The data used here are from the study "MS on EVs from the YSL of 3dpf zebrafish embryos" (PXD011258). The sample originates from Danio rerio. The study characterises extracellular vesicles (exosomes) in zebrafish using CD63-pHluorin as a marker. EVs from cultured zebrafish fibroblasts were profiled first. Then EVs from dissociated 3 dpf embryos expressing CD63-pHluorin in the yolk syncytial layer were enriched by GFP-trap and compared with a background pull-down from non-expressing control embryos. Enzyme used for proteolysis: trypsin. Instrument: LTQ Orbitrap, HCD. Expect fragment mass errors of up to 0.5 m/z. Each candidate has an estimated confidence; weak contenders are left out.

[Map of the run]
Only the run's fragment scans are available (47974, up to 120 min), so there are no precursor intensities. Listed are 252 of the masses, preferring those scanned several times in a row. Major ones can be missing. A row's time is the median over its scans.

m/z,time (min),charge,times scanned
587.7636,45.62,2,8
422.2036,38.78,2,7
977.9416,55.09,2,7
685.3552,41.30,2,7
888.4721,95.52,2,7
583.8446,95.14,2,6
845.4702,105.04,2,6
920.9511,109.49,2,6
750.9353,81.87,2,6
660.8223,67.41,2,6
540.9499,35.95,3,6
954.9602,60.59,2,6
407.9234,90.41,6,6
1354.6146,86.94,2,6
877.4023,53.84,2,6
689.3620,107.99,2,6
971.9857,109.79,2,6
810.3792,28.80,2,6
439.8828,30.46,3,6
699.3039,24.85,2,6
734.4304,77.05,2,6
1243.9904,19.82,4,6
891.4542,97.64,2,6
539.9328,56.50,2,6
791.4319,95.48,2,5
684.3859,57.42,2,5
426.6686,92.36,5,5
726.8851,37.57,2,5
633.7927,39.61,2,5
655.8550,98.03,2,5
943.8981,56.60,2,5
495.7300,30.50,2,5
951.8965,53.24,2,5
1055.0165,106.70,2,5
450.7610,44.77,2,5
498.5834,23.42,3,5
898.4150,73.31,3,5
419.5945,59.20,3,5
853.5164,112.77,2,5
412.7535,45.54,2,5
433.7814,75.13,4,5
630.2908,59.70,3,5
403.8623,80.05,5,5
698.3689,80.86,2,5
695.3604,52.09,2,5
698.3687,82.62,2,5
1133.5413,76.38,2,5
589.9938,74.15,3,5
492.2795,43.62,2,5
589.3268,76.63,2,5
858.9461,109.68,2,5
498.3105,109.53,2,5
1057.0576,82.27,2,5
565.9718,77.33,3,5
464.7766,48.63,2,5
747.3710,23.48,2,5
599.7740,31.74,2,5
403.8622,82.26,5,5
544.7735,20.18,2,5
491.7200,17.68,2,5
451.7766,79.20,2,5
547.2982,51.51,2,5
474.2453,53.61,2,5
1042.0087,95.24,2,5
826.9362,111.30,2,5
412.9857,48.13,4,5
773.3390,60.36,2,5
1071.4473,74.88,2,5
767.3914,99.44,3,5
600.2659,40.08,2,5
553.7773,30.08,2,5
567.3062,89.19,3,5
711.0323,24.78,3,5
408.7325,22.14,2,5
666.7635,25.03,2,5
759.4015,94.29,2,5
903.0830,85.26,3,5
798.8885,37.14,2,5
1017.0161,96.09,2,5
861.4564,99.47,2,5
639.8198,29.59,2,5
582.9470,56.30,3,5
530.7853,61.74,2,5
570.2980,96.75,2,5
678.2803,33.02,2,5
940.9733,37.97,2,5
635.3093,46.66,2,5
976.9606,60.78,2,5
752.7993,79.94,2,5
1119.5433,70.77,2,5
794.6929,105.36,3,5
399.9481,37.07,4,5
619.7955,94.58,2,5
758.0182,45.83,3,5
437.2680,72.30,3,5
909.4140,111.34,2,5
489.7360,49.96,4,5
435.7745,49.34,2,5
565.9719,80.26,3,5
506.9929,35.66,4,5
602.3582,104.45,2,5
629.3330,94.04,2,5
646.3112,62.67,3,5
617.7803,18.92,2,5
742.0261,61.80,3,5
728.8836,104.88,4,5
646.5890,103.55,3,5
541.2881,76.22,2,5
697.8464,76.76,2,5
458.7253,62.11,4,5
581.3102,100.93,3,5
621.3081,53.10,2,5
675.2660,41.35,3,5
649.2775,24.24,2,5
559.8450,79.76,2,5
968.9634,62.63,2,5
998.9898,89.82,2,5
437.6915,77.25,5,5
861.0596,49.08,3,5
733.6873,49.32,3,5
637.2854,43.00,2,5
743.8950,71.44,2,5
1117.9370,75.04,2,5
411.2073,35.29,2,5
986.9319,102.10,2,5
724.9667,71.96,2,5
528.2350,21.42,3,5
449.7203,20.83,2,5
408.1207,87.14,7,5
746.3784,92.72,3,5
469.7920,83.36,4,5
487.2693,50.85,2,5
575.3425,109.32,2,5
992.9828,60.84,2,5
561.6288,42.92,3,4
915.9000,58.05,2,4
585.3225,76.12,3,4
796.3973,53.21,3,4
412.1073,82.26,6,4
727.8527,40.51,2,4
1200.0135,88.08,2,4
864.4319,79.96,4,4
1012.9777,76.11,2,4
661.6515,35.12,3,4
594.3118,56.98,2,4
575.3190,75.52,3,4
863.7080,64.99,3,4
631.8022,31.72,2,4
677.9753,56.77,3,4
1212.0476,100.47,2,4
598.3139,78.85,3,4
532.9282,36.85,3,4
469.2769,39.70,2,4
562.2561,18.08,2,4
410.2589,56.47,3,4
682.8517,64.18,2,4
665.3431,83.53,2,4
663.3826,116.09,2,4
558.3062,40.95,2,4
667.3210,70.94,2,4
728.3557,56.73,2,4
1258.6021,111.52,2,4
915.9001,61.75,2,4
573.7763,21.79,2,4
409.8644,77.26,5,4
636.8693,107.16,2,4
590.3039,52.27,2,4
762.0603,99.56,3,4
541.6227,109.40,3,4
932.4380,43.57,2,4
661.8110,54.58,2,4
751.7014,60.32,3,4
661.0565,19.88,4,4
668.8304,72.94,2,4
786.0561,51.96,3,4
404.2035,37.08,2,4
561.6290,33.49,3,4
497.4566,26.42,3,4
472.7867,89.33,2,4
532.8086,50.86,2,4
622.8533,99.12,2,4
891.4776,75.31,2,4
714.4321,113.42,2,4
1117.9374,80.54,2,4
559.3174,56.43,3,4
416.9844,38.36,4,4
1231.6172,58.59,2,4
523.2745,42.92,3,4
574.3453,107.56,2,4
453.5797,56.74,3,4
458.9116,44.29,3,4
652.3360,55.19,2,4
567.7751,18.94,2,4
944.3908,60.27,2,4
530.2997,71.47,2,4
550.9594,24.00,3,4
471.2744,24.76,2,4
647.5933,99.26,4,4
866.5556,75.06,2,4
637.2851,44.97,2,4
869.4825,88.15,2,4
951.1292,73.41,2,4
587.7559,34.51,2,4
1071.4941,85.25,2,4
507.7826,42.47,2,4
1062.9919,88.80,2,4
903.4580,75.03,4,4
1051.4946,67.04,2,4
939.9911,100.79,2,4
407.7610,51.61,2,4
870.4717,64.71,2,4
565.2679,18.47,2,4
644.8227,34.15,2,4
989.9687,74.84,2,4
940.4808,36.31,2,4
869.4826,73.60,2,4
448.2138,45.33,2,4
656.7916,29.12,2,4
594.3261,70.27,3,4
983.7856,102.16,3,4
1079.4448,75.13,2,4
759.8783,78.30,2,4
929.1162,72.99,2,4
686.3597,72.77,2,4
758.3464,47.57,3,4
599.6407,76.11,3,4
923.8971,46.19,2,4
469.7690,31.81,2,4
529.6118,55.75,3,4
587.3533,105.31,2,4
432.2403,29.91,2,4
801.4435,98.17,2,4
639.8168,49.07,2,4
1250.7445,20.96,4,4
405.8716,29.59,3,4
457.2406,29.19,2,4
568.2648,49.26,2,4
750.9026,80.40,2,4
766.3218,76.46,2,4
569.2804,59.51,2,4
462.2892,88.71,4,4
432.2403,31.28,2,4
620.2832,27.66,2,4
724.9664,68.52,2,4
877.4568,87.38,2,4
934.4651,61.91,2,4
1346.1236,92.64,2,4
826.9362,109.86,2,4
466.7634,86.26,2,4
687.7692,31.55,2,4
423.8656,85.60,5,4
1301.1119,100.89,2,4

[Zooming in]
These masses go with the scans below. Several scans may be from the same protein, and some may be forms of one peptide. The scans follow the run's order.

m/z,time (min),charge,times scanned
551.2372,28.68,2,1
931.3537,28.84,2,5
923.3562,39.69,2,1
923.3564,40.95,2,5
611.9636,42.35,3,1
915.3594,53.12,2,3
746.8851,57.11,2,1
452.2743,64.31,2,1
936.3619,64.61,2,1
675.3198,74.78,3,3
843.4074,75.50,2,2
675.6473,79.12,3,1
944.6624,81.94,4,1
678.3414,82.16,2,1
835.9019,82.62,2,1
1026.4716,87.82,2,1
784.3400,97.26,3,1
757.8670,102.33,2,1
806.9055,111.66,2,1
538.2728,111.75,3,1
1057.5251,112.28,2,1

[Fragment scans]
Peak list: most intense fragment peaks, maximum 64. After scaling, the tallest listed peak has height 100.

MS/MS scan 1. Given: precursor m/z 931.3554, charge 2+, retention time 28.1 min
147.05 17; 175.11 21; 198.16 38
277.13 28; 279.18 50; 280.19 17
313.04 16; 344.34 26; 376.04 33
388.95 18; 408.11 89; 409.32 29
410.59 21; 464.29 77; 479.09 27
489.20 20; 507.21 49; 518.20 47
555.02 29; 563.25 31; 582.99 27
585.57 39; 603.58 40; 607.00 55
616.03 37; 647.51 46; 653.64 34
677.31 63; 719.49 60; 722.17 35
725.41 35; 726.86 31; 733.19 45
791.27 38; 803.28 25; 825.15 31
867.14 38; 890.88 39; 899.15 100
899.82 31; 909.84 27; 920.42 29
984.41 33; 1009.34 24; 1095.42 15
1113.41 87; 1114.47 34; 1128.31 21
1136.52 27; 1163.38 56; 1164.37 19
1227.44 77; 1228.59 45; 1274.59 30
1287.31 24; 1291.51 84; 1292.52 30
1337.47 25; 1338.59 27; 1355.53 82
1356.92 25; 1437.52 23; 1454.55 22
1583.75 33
Peak annotations: y1 175.11, b2 279.18, b3 408.11, y3 464.29, b4-H2O 489.20, b4 507.21, y4 563.25, y5 677.31, y7 984.41, y8-H2O 1095.42, y8 1113.41, y8 M+1 1114.47, y9 1227.44, y9 M+1 1228.59, y10-H2O 1337.47, y10-NH3 1338.59, y10 1355.53, y11-NH3 1437.52, y11 1454.55, y12 1583.75
Top candidate: M[Oxidation]MEVQNEC[Carbamidomethyl]M[Oxidation]NVC[Carbamidomethyl]ER
How sure: 70%
Next best: MM[Oxidation]EVQNEC[Carbamidomethyl]M[Oxidation]NVC[Carbamidomethyl]ER [30%]
Source protein: Beta-crystallin B1 (crybb1, Q6DGZ8)

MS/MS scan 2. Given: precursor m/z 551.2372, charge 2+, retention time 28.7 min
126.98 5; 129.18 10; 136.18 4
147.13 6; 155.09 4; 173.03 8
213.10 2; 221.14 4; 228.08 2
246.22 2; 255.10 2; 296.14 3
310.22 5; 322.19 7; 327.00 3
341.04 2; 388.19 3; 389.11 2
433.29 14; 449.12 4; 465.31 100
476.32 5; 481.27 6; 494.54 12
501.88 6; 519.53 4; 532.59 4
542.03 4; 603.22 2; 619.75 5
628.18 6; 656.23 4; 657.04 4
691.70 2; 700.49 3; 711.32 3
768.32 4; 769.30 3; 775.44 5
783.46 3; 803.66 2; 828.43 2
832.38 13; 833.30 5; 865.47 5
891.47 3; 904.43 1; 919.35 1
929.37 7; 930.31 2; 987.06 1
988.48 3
Peak annotations: y1-H2O 129.18, imm Y 136.18, y1 147.13, b2-H2O 155.09, b2 173.03, y2 310.22, b4 327.00, y6^2+ 388.19, y8^2+ 465.31, y4 481.27, b6-H2O 603.22, y7 832.38, y7 M+1 833.30, y8 929.37, y8 M+1 930.31
Top candidate: GDPGFM[Oxidation]GNYK
How sure: 99%
Next best: none close
Source protein: Beta-crystallin B1 (crybb1, Q6DGZ8)

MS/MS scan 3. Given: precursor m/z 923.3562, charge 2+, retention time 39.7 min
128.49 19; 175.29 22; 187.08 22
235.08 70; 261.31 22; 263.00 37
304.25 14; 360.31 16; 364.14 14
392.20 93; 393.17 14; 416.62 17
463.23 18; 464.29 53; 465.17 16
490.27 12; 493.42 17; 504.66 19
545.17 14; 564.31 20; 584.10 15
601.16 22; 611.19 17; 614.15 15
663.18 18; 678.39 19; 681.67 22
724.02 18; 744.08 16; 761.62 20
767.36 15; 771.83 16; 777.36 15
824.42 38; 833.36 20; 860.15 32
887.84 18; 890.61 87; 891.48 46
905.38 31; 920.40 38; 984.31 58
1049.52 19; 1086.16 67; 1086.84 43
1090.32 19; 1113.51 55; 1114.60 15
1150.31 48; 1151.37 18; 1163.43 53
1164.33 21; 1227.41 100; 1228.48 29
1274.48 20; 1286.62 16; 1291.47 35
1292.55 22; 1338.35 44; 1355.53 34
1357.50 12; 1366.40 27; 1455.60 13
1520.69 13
Peak annotations: y1 175.29, a2 235.08, b2 263.00, y2 304.25, a3 364.14, b3 392.20, b3 M+1 393.17, a4 463.23, y3 464.29, y3 M+1 465.17, b5-H2O 601.16, y10^2+ 678.39, y6 824.42, y7 984.31, y8 1113.51, y8 M+1 1114.60, y9 1227.41, y9 M+1 1228.48, y10 1355.53
Top candidate: MMEVQNEC[Carbamidomethyl]M[Oxidation]NVC[Carbamidomethyl]ER
How sure: 99%
Next best: none close
Source protein: Beta-crystallin B1 (crybb1, Q6DGZ8)

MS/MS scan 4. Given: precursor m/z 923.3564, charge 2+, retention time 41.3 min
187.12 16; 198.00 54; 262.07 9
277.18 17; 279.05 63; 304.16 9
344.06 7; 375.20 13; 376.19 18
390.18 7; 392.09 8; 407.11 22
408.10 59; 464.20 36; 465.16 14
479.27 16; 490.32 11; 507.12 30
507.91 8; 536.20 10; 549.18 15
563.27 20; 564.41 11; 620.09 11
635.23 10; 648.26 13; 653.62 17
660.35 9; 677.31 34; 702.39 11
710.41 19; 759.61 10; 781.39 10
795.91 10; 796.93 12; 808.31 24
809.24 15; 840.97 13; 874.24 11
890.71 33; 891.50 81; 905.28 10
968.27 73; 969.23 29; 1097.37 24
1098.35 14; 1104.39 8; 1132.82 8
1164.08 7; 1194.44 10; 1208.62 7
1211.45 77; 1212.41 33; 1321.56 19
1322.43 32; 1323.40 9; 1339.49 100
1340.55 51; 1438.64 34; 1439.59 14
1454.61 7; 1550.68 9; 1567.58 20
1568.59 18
Peak annotations: b2-NH3 262.07, b2 279.05, y2 304.16, b3-H2O 390.18, b3 408.10, y3 464.20, y3 M+1 465.16, a4 479.27, b4 507.12, y8^2+ 549.18, y4 563.27, b5 635.23, y5-NH3 660.35, y5 677.31, y6 808.31, y6 M+1 809.24, y7 968.27, y7 M+1 969.23, y8 1097.37, y8 M+1 1098.35, y9-NH3 1194.44, y9 1211.45, y9 M+1 1212.41, y10-H2O 1321.56, y10-NH3 1322.43, y10-NH3 M+1 1323.40, y10 1339.49, y10 M+1 1340.55, y11 1438.64, y11 M+1 1439.59, y12 1567.58, y12 M+1 1568.59
Top candidate: MM[Oxidation]EVQNEC[Carbamidomethyl]MNVC[Carbamidomethyl]ER
How sure: 75%
Next best: M[Oxidation]MEVQNEC[Carbamidomethyl]MNVC[Carbamidomethyl]ER [25%]
Source protein: Beta-crystallin B1 (crybb1, Q6DGZ8)

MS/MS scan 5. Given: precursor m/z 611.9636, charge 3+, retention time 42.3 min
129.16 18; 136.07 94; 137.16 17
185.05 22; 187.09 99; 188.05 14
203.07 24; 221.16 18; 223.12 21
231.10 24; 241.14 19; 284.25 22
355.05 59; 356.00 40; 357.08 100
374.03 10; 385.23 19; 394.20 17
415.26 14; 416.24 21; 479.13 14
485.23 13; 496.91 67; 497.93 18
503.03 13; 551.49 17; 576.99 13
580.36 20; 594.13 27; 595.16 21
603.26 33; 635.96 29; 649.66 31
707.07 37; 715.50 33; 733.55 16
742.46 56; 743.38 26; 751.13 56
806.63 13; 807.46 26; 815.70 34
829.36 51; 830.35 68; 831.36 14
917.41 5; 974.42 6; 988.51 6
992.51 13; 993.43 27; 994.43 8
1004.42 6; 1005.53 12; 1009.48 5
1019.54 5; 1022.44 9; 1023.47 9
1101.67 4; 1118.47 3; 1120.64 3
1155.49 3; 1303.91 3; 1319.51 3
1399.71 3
Peak annotations: no assignments
Top candidate: not identified

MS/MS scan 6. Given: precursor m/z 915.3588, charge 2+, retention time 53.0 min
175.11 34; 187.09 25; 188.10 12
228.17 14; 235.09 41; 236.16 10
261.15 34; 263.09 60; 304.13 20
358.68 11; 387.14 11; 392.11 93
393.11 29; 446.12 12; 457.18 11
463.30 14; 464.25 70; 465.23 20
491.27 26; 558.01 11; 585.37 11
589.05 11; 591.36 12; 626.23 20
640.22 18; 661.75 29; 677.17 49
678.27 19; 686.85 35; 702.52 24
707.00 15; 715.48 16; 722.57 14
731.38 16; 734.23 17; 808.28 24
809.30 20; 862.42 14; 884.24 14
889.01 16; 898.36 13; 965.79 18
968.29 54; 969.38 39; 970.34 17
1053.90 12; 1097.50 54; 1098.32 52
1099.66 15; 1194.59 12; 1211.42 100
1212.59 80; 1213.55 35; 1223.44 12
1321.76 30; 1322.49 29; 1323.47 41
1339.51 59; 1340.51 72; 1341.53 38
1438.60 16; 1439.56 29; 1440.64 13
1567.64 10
Against scan 3, this peptide measures about 15.99 Da lighter. The peaks in common include scan 3's b2, b3, y1, y2 and y3. Shifted by that mass: that scan's y6 to 808.28, y7 to 968.29, y8 to 1097.50, y9 to 1211.42, y10 to 1339.51.
Peak annotations: y1 175.11, a2 235.09, b2 263.09, y2 304.13, b3 392.11, b3 M+1 393.11, y3-H2O 446.12, y3 464.25, y3 M+1 465.23, b4 491.27, y5 677.17, y5 M+1 678.27, y6 808.28, b7 862.42, y7 968.29, y7 M+1 969.38, y8 1097.50, y9 1211.42, y9 M+1 1212.59, y10-NH3 1322.49, y10 1339.51, y11 1438.60, y12 1567.64
Top candidate: MMEVQNEC[Carbamidomethyl]MNVC[Carbamidomethyl]ER
How sure: 99%
Next best: none close
Source protein: Beta-crystallin B1 (crybb1, Q6DGZ8)

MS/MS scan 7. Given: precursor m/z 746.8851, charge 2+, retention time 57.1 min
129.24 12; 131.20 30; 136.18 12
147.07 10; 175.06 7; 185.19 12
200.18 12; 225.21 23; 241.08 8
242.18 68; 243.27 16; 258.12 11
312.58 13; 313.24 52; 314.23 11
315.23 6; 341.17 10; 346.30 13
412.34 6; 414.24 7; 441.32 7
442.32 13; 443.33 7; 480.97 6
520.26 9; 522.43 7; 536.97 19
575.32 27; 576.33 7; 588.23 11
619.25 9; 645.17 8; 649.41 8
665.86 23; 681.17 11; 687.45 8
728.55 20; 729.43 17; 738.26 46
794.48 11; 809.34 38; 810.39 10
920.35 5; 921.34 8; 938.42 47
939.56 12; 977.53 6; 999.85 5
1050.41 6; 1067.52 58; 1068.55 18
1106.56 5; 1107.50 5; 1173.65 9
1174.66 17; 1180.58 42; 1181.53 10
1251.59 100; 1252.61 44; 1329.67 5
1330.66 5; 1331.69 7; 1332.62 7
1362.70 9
Peak annotations: imm Y 136.18, y1 147.07, b2-NH3 225.21, b2 242.18, y2-NH3 258.12, b3 313.24, y3 346.30, y5 575.32, y5 M+1 576.33, y7 809.34, y7 M+1 810.39, y8-H2O 920.35, y8-NH3 921.34, y8 938.42, y8 M+1 939.56, y9-NH3 1050.41, y9 1067.52, y9 M+1 1068.55, y10 1180.58, y10 M+1 1181.53, y11 1251.59, y11 M+1 1252.61, b12-NH3 1329.67, b12-NH3 M+1 1330.66, y12-NH3 1362.70
Top candidate: LQALEEAYTQAQK
How sure: 99%
Next best: none close
Source protein: Uncharacterized protein LOC327541 (fi16e01, F1Q9S3)

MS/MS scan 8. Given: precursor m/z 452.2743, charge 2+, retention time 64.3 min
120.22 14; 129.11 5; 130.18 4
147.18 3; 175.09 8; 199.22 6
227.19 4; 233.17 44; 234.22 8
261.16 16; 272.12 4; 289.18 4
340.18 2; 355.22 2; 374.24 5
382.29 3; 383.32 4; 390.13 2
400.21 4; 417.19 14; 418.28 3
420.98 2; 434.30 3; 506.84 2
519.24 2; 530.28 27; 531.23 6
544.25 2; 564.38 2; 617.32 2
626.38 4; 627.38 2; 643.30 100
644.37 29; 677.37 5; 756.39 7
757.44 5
Peak annotations: y1 175.09, a2 233.17, b2 261.16, y2-NH3 272.12, y2 289.18, b3 374.24, y3-NH3 400.21, y3 417.19, y3 M+1 418.28, y4 530.28, y4 M+1 531.23, y5-NH3 626.38, y5 643.30, y5 M+1 644.37, y6 756.39
Top candidate: FILIQNR
How sure: 95%
Next best: none close
Source protein: AP complex subunit sigma (ap2s1, Q6PEJ2)

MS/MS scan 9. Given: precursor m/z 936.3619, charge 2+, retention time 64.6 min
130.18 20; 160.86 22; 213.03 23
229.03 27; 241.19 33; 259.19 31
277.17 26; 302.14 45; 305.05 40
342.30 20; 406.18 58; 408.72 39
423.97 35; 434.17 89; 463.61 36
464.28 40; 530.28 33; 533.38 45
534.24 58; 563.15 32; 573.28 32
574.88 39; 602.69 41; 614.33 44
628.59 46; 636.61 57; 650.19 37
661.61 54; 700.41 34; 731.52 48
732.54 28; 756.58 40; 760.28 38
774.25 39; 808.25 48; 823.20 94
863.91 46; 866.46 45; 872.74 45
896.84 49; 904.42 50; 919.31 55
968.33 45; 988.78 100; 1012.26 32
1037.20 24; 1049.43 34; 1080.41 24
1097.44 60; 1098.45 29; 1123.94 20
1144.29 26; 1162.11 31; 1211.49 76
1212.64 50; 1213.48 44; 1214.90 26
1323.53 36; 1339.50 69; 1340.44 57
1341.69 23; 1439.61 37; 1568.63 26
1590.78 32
Compared with scan 6, the neutral mass is about 42.01 Da heavier. The peaks in common include scan 6's y3, y6, y7, y8, y9 and y10. Moved by the same mass: that scan's b2 to 305.05, b3 to 434.17, b7 to 904.42.
Peak annotations: a2 277.17, b2 305.05, a3 406.18, b3 434.17, y3 464.28, y4 563.15, y6 808.25, b7 904.42, y7 968.33, y8-NH3 1080.41, y8 1097.44, y8 M+1 1098.45, y9 1211.49, y9 M+1 1212.64, y10 1339.50, y10 M+1 1340.44, b12 1568.63
Top candidate: [Acetyl]-MMEVQNEC[Carbamidomethyl]MNVC[Carbamidomethyl]ER
How sure: 85%
Next best: none close
Source protein: Beta-crystallin B1 (crybb1, Q6DGZ8)

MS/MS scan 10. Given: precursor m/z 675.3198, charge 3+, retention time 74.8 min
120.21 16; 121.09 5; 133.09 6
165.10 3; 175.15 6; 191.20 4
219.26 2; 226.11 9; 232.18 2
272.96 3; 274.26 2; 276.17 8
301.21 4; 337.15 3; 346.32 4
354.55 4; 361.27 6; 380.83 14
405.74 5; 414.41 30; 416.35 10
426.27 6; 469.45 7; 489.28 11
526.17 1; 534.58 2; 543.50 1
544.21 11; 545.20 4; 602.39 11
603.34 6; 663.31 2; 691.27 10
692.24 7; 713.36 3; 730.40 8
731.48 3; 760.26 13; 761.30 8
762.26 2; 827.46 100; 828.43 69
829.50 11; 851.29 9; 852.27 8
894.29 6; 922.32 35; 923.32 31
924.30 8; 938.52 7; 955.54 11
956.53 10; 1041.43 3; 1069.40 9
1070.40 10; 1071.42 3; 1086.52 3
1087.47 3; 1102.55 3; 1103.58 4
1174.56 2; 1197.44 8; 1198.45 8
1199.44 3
Peak annotations: imm F 120.21, y1 175.15, y2 274.26, b2 301.21, b5^2+ 346.32, y3 361.27, y7^2+ 414.41, b6^2+ 426.27, y4 489.28, b4 544.21, b4 M+1 545.20, y5 602.39, a5 663.31, b5 691.27, y6-NH3 713.36, y6 730.40, y6 M+1 731.48, y7 827.46, y7 M+1 828.43, b6 851.29, b7 922.32, y8-NH3 938.52, y8 955.54, b8 1069.40, y9 1102.55, b9 1197.44
Top candidate: HYNEFC[Carbamidomethyl]AFQPQIQSVR
How sure: 99%
Next best: none close
Source protein: Beta-crystallin B1 (crybb1, Q6DGZ8)

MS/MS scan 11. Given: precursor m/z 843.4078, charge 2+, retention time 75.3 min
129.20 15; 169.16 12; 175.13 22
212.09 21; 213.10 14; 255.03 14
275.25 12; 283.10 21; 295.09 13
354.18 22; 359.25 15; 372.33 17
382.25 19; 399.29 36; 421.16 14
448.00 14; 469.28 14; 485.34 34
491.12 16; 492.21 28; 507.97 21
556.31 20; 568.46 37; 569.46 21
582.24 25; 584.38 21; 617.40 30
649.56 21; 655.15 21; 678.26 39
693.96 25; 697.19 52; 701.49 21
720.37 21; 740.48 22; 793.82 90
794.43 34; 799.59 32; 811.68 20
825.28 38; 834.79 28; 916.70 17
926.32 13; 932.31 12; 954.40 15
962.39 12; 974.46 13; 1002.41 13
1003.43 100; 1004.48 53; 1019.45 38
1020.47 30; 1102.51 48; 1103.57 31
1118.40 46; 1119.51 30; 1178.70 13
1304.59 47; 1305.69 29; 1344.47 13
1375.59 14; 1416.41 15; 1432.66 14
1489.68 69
Peak annotations: a2 169.16, y1 175.13, a4 283.10, a5 354.18, b5 382.25, b6 568.46, y14^2+ 793.82, y6 799.59, y7 962.39, y8-NH3 1002.41, y8 1019.45, y8 M+1 1020.47, y9 1118.40, y9 M+1 1119.51, b11 1178.70, y10 1304.59, y10 M+1 1305.69, y11 1375.59, y12 1432.66, y13 1489.68
Top candidate: VPGGAWVGYQYP[Oxidation]GYR
How sure: 55%
Next best: VPGGAW[Oxidation]VGYQYPGYR [5%]
Source protein: Beta-crystallin B1 (crybb1, Q6DGZ8), if the peptide is right

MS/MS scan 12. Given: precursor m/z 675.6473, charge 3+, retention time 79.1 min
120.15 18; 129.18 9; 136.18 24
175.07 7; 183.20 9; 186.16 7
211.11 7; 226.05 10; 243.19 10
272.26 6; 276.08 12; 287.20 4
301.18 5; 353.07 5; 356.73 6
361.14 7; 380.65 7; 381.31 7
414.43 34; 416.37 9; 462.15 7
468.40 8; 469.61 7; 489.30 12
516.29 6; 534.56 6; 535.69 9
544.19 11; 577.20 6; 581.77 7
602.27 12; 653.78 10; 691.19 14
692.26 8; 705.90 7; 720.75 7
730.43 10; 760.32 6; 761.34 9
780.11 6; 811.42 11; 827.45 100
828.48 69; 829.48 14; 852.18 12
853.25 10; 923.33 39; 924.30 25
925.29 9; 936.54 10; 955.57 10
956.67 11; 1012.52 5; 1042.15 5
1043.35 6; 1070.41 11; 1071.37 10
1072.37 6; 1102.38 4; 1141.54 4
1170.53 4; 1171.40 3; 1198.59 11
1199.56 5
Against scan 10, this peptide measures about 0.98 Da heavier. Recurring here: scan 10's y1, y3, y4, y5, y6, y7, y7^2+ and y8.
Peak annotations: imm F 120.15, imm Y 136.18, y1 175.07, b2 301.18, y3 361.14, y7^2+ 414.43, b7^2+ 462.15, y4 489.30, b8^2+ 535.69, y5 602.27, y6 730.43, y7 827.45, y7 M+1 828.48, b6 852.18, b7 923.33, b7 M+1 924.30, y8 955.57, b8 1070.41, b9 1198.59, b9 M+1 1199.56
Top candidate: HYN[Deamidated]EFC[Carbamidomethyl]AFQPQIQSVR
How sure: 85%
Next best: none close
Source protein: Beta-crystallin B1 (crybb1, Q6DGZ8)

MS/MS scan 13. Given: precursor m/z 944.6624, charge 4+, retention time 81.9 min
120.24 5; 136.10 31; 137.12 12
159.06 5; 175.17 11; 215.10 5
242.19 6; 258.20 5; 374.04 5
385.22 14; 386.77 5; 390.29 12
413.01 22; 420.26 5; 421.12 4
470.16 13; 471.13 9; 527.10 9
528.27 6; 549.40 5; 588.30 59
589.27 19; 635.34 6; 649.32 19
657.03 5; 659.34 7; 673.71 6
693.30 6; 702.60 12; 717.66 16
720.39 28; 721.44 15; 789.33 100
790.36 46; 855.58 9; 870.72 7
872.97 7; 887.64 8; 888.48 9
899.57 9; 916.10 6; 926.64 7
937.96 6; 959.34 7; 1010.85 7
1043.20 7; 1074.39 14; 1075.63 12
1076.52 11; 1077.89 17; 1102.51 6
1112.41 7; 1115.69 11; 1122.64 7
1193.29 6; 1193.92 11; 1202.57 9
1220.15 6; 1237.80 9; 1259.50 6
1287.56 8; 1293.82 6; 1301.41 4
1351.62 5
Peak annotations: no assignments
Top candidate: no peptide assigned

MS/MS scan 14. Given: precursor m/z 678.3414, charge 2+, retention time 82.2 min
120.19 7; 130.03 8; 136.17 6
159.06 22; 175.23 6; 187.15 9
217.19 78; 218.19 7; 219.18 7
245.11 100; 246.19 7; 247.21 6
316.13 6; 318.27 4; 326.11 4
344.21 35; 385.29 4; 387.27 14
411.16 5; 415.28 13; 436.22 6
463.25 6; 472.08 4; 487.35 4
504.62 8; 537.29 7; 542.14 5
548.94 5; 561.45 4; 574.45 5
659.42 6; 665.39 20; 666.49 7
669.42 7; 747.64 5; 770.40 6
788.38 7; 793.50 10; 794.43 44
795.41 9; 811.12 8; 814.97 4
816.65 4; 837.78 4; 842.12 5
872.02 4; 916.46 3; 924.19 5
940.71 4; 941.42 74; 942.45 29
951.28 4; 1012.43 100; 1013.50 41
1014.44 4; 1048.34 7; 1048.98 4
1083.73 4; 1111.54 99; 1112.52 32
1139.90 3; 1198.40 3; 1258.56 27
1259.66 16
Peak annotations: imm F 120.19, y1 175.23, a2 217.19, b2 245.11, a3 316.13, b3-H2O 326.11, b3 344.21, a4 387.27, b4 415.28, y3 436.22, y4 537.29, y5 665.39, y5 M+1 666.49, precursor-H2O^2+ 669.42, y6 794.43, y6 M+1 795.41, y7 941.42, y7 M+1 942.45, y8 1012.43, y8 M+1 1013.50, y9 1111.54, y9 M+1 1112.52, y10 1258.56, y10 M+1 1259.66
Top candidate: PFVAFEQTNFR
How sure: 99%
Next best: none close
Source protein: Beta-crystallin B1 (crybb1, Q6DGZ8)

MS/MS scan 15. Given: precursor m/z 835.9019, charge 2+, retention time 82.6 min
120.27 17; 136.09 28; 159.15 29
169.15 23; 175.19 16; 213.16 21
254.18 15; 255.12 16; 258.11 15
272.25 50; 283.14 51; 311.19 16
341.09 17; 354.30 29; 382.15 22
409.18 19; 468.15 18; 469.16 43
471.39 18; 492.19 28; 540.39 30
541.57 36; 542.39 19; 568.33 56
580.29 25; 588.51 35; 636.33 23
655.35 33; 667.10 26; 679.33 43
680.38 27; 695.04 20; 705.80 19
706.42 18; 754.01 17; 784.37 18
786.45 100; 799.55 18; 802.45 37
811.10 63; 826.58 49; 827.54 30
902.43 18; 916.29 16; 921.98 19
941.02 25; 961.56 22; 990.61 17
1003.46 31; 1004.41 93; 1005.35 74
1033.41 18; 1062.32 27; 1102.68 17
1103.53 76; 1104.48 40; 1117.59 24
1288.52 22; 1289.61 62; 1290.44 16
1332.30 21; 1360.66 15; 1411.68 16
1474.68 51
Peak annotations: imm Y 136.09, imm W 159.15, a2 169.15, y1 175.19, b3 254.18, b4 311.19, a5 354.30, b5 382.15, y4 492.19, a6 540.39, b6 568.33, y5 655.35, b8-H2O 706.42, y6 784.37, y14^2+ 786.45, precursor-H2O^2+ 826.58, y8 1004.41, y8 M+1 1005.35, y9 1103.53, y9 M+1 1104.48, y10 1289.61, y10 M+1 1290.44, y11 1360.66, y13 1474.68
Top candidate: VPGGAWVGYQ[Deamidated]YPGYR
How sure: 99%
Next best: none close
Source protein: Beta-crystallin B1 (crybb1, Q6DGZ8)

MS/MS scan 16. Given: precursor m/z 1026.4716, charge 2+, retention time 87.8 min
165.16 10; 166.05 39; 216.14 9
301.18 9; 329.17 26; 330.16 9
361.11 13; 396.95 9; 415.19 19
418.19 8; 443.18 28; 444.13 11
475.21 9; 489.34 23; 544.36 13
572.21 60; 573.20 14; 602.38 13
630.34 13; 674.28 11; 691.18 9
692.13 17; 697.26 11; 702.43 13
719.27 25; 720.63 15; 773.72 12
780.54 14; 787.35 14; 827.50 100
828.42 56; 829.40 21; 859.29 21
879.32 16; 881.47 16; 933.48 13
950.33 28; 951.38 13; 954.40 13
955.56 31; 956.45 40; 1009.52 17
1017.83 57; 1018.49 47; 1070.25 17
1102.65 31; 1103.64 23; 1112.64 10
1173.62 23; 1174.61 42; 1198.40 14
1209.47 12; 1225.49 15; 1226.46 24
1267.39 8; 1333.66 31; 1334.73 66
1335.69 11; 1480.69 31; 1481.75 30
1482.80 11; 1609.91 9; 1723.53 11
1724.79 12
Compared with scan 10, this peptide measures about 27.99 Da heavier. Shared peaks include that scan's y3, y4, y5, y7, y8 and y9. Shifted by that mass: scan 10's b2 to 329.17, b4 to 572.21, b5 to 719.27, b6 to 879.32, b7 to 950.33.
Peak annotations: b1 166.05, a2 301.18, b2 329.17, y3 361.11, a3 415.19, b3 443.18, b3 M+1 444.13, y4 489.34, b4 572.21, b4 M+1 573.20, y5 602.38, b5 719.27, y7 827.50, y7 M+1 828.42, b6 879.32, b7 950.33, b7 M+1 951.38, y8 955.56, precursor-H2O^2+ 1017.83, y9 1102.65, y9 M+1 1103.64, y10 1173.62, b9 1225.49, y11 1333.66, y12 1480.69, y12 M+1 1481.75, y13 1609.91
Top candidate: [Formyl]-HYNEFC[Carbamidomethyl]AFQPQIQSVR
How sure: 85%
Next best: none close
Source protein: Beta-crystallin B1 (crybb1, Q6DGZ8)

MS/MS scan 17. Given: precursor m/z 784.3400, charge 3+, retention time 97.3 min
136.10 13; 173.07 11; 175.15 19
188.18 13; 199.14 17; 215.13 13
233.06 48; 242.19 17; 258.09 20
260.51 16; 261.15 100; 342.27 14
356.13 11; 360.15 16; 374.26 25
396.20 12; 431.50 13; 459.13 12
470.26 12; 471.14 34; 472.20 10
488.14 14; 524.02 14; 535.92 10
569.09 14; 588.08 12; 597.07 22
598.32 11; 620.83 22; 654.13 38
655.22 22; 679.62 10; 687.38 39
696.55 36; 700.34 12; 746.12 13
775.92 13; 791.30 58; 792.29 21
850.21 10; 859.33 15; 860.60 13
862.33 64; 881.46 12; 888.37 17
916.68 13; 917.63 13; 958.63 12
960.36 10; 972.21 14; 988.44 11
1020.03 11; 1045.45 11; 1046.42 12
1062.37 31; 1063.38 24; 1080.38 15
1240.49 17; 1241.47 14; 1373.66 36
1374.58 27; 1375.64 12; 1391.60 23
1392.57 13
Peak annotations: y1 175.15, a2 233.06, b2 261.15, b3-H2O 356.13, b3 374.26, y6^2+ 396.20, y4 or y9^2+ 597.07, y5 654.13, y11-H2O^2+ 687.38, y11^2+ 696.55, y12^2+ or b6 746.12, y6 791.30, y6 M+1 792.29, y7 862.33, b8 960.36, y17^2+ 1046.42, y8-H2O 1062.37, y8-H2O M+1 1063.38, y8 1080.38, y11 1391.60, y11 M+1 1392.57
Top candidate: MEIQEDDVPTLW[Dioxidation]AHGFC[Carbamidomethyl]DR
How sure: 90%
Next best: none close
Source protein: Beta-crystallin B1 (crybb1, Q6DGZ8)

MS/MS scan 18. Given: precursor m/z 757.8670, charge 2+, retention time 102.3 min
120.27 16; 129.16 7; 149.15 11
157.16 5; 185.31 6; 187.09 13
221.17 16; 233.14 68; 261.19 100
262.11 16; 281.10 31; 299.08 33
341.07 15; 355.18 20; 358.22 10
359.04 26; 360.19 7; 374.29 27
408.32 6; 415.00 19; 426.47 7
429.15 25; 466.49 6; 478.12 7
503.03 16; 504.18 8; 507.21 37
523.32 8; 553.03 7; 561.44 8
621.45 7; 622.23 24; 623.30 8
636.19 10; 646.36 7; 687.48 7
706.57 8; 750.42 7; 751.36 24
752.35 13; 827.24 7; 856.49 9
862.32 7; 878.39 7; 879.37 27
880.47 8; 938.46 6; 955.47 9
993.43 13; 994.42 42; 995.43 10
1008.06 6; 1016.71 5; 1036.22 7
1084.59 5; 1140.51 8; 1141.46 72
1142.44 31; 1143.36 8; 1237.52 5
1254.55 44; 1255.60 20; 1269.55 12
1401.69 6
Peak annotations: y1-H2O 157.16, a2 233.14, b2 261.19, y3 360.19, b3 374.29, y4 507.21, y5 622.23, y5 M+1 623.30, b5 636.19, y6 751.36, y6 M+1 752.35, y7-NH3 862.32, y7 879.37, y7 M+1 880.47, y8 994.42, y8 M+1 995.43, y9 1141.46, y9 M+1 1142.44, y10-NH3 1237.52, y10 1254.55, y10 M+1 1255.60, y11 1401.69
Top candidate: IFLFDQEN[Deamidated]FQGR
How sure: 98%
Next best: none close
Source protein: Beta-crystallin B1 (crybb1, Q6DGZ8)

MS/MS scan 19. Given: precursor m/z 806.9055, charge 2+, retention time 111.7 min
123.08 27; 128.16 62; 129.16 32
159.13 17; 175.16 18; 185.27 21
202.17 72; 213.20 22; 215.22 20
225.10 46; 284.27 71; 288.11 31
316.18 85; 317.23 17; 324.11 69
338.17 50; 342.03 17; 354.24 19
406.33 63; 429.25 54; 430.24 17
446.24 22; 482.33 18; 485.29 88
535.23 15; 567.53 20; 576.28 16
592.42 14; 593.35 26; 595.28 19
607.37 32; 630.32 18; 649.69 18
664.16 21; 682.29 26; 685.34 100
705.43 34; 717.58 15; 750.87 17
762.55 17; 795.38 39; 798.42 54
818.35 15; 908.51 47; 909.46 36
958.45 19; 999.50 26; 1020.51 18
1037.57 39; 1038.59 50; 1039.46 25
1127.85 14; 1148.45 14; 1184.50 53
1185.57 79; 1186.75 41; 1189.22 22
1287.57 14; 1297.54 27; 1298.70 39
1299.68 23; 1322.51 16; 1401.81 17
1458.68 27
Peak annotations: a1 128.16, a2 288.11, b2 316.18, b3 429.25, b3 M+1 430.24, y4 446.24, b4 576.28, y5 593.35, y11^2+ 649.69, b5 705.43, y7 795.38, b6 818.35, y8 908.51, b8 1020.51, y9 1037.57, y10 1184.50
Top candidate: [Acetyl]-IC[Carbamidomethyl]LFELSDFKGNK
How sure: 85%
Next best: none close
Source protein: Beta-crystallin B1 (crybb1, Q6DGZ8)

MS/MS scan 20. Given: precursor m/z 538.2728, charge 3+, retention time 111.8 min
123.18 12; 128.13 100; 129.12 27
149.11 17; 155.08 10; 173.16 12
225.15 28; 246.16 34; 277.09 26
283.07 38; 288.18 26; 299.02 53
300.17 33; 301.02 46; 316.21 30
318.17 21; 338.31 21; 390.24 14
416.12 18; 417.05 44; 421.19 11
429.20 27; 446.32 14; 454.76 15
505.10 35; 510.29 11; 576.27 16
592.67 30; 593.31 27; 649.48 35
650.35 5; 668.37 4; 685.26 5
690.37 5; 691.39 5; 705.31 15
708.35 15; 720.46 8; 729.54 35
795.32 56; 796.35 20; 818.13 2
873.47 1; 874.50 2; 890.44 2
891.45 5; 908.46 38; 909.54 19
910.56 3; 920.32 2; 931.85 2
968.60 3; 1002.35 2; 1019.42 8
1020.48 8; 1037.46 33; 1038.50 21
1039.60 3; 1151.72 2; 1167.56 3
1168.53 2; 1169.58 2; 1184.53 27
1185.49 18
The same neutral mass as scan 19, in a different charge state and at about the same time. Recurring here: scan 19's b8, y4, y5, y7, y8, y9, y10 and y11^2+.
Peak annotations: a1 128.13, b2 316.21, y3 318.17, b3 429.20, y4 446.32, y8^2+ 454.76, y9-H2O^2+ 510.29, b4 576.27, y10^2+ 592.67, y5 593.31, y11^2+ 649.48, y6-H2O 690.37, y6-NH3 691.39, b5 705.31, y6 708.35, y12-H2O^2+ 720.46, y12^2+ 729.54, y7 795.32, y7 M+1 796.35, y8-H2O 890.44, y8-NH3 891.45, y8 908.46, y8 M+1 909.54, y9-H2O 1019.42, b8 1020.48, y9 1037.46, y9 M+1 1038.50, b9 1167.56, b9 M+1 1168.53, y10 1184.53, y10 M+1 1185.49
Top candidate: [Acetyl]-IC[Carbamidomethyl]LFELSDFKGNK
How sure: 85%
Next best: none close
Source protein: Beta-crystallin B1 (crybb1, Q6DGZ8)

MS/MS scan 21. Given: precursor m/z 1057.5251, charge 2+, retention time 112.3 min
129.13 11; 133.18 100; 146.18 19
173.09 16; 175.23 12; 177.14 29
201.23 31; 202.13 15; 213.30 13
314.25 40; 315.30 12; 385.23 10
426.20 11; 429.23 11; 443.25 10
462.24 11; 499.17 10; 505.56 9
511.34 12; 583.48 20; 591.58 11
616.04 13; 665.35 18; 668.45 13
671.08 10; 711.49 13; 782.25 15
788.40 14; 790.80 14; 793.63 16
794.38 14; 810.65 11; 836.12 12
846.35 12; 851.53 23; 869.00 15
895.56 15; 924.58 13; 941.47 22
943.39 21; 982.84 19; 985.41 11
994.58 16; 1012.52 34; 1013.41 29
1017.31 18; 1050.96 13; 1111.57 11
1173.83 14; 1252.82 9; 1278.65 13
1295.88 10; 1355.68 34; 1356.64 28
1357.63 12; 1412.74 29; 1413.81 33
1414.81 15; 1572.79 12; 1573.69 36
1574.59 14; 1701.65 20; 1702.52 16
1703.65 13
Compared with scan 14, the neutral mass is about 758.37 Da heavier. Shared peaks include scan 14's y1, y5, y6, y7, y8 and y9.
Peak annotations: a2 173.09, y1 175.23, b2 201.23, b3 314.25, a4 385.23, y5 665.35, y6 794.38, y14^2+ 851.53, y7 941.47, y8-H2O 994.58, y8 1012.52, y9 1111.57, y11 1355.68, y11 M+1 1356.64, y12 1412.74, y13 1572.79, y14 1701.65, y14 M+1 1702.52
Top candidate: SIIVEC[Carbamidomethyl]GPFVAFEQTNFR
How sure: 99%
Next best: none close
Source protein: Beta-crystallin B1 (crybb1, Q6DGZ8)

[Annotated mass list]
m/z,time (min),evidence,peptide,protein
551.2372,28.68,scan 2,GDPGFM[Oxidation]GNYK,crybb1
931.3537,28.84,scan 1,M[Oxidation]MEVQNEC[Carbamidomethyl]M[Oxidation]NVC[Carbamidomethyl]ER (site uncertain),crybb1
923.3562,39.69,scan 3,MMEVQNEC[Carbamidomethyl]M[Oxidation]NVC[Carbamidomethyl]ER,crybb1
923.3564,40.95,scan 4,MM[Oxidation]EVQNEC[Carbamidomethyl]MNVC[Carbamidomethyl]ER (site uncertain),crybb1
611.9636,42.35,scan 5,not assigned,-
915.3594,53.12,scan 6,MMEVQNEC[Carbamidomethyl]MNVC[Carbamidomethyl]ER,crybb1
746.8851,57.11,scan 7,LQALEEAYTQAQK,fi16e01
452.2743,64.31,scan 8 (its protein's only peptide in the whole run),FILIQNR,ap2s1 (rests on one peptide)
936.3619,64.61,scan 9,[Acetyl]-MMEVQNEC[Carbamidomethyl]MNVC[Carbamidomethyl]ER,crybb1
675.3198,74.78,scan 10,HYNEFC[Carbamidomethyl]AFQPQIQSVR,crybb1
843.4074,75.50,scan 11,VPGGAWVGYQYP[Oxidation]GYR (uncertain),"crybb1, if the peptide is right"
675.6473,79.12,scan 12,HYN[Deamidated]EFC[Carbamidomethyl]AFQPQIQSVR,crybb1
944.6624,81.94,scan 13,not assigned,-
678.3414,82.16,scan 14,PFVAFEQTNFR,crybb1
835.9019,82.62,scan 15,VPGGAWVGYQ[Deamidated]YPGYR,crybb1
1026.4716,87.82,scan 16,[Formyl]-HYNEFC[Carbamidomethyl]AFQPQIQSVR,crybb1
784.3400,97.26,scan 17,MEIQEDDVPTLW[Dioxidation]AHGFC[Carbamidomethyl]DR,crybb1
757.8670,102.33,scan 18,IFLFDQEN[Deamidated]FQGR,crybb1
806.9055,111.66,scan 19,[Acetyl]-IC[Carbamidomethyl]LFELSDFKGNK,crybb1
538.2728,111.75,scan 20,[Acetyl]-IC[Carbamidomethyl]LFELSDFKGNK,crybb1
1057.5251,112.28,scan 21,SIIVEC[Carbamidomethyl]GPFVAFEQTNFR,crybb1

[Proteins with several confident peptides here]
- Scans 1, 2, 3, 4, 6, 9, 10, 12, 14, 15, 16, 17, 18, 19, 20 and 21: 9 peptides of Beta-crystallin B1 (crybb1, Q6DGZ8). These scans cover residues 33-68, 75-92, 133-164, 170-184 and 197-212 of its 232 residues. Scan 11 may belong here too.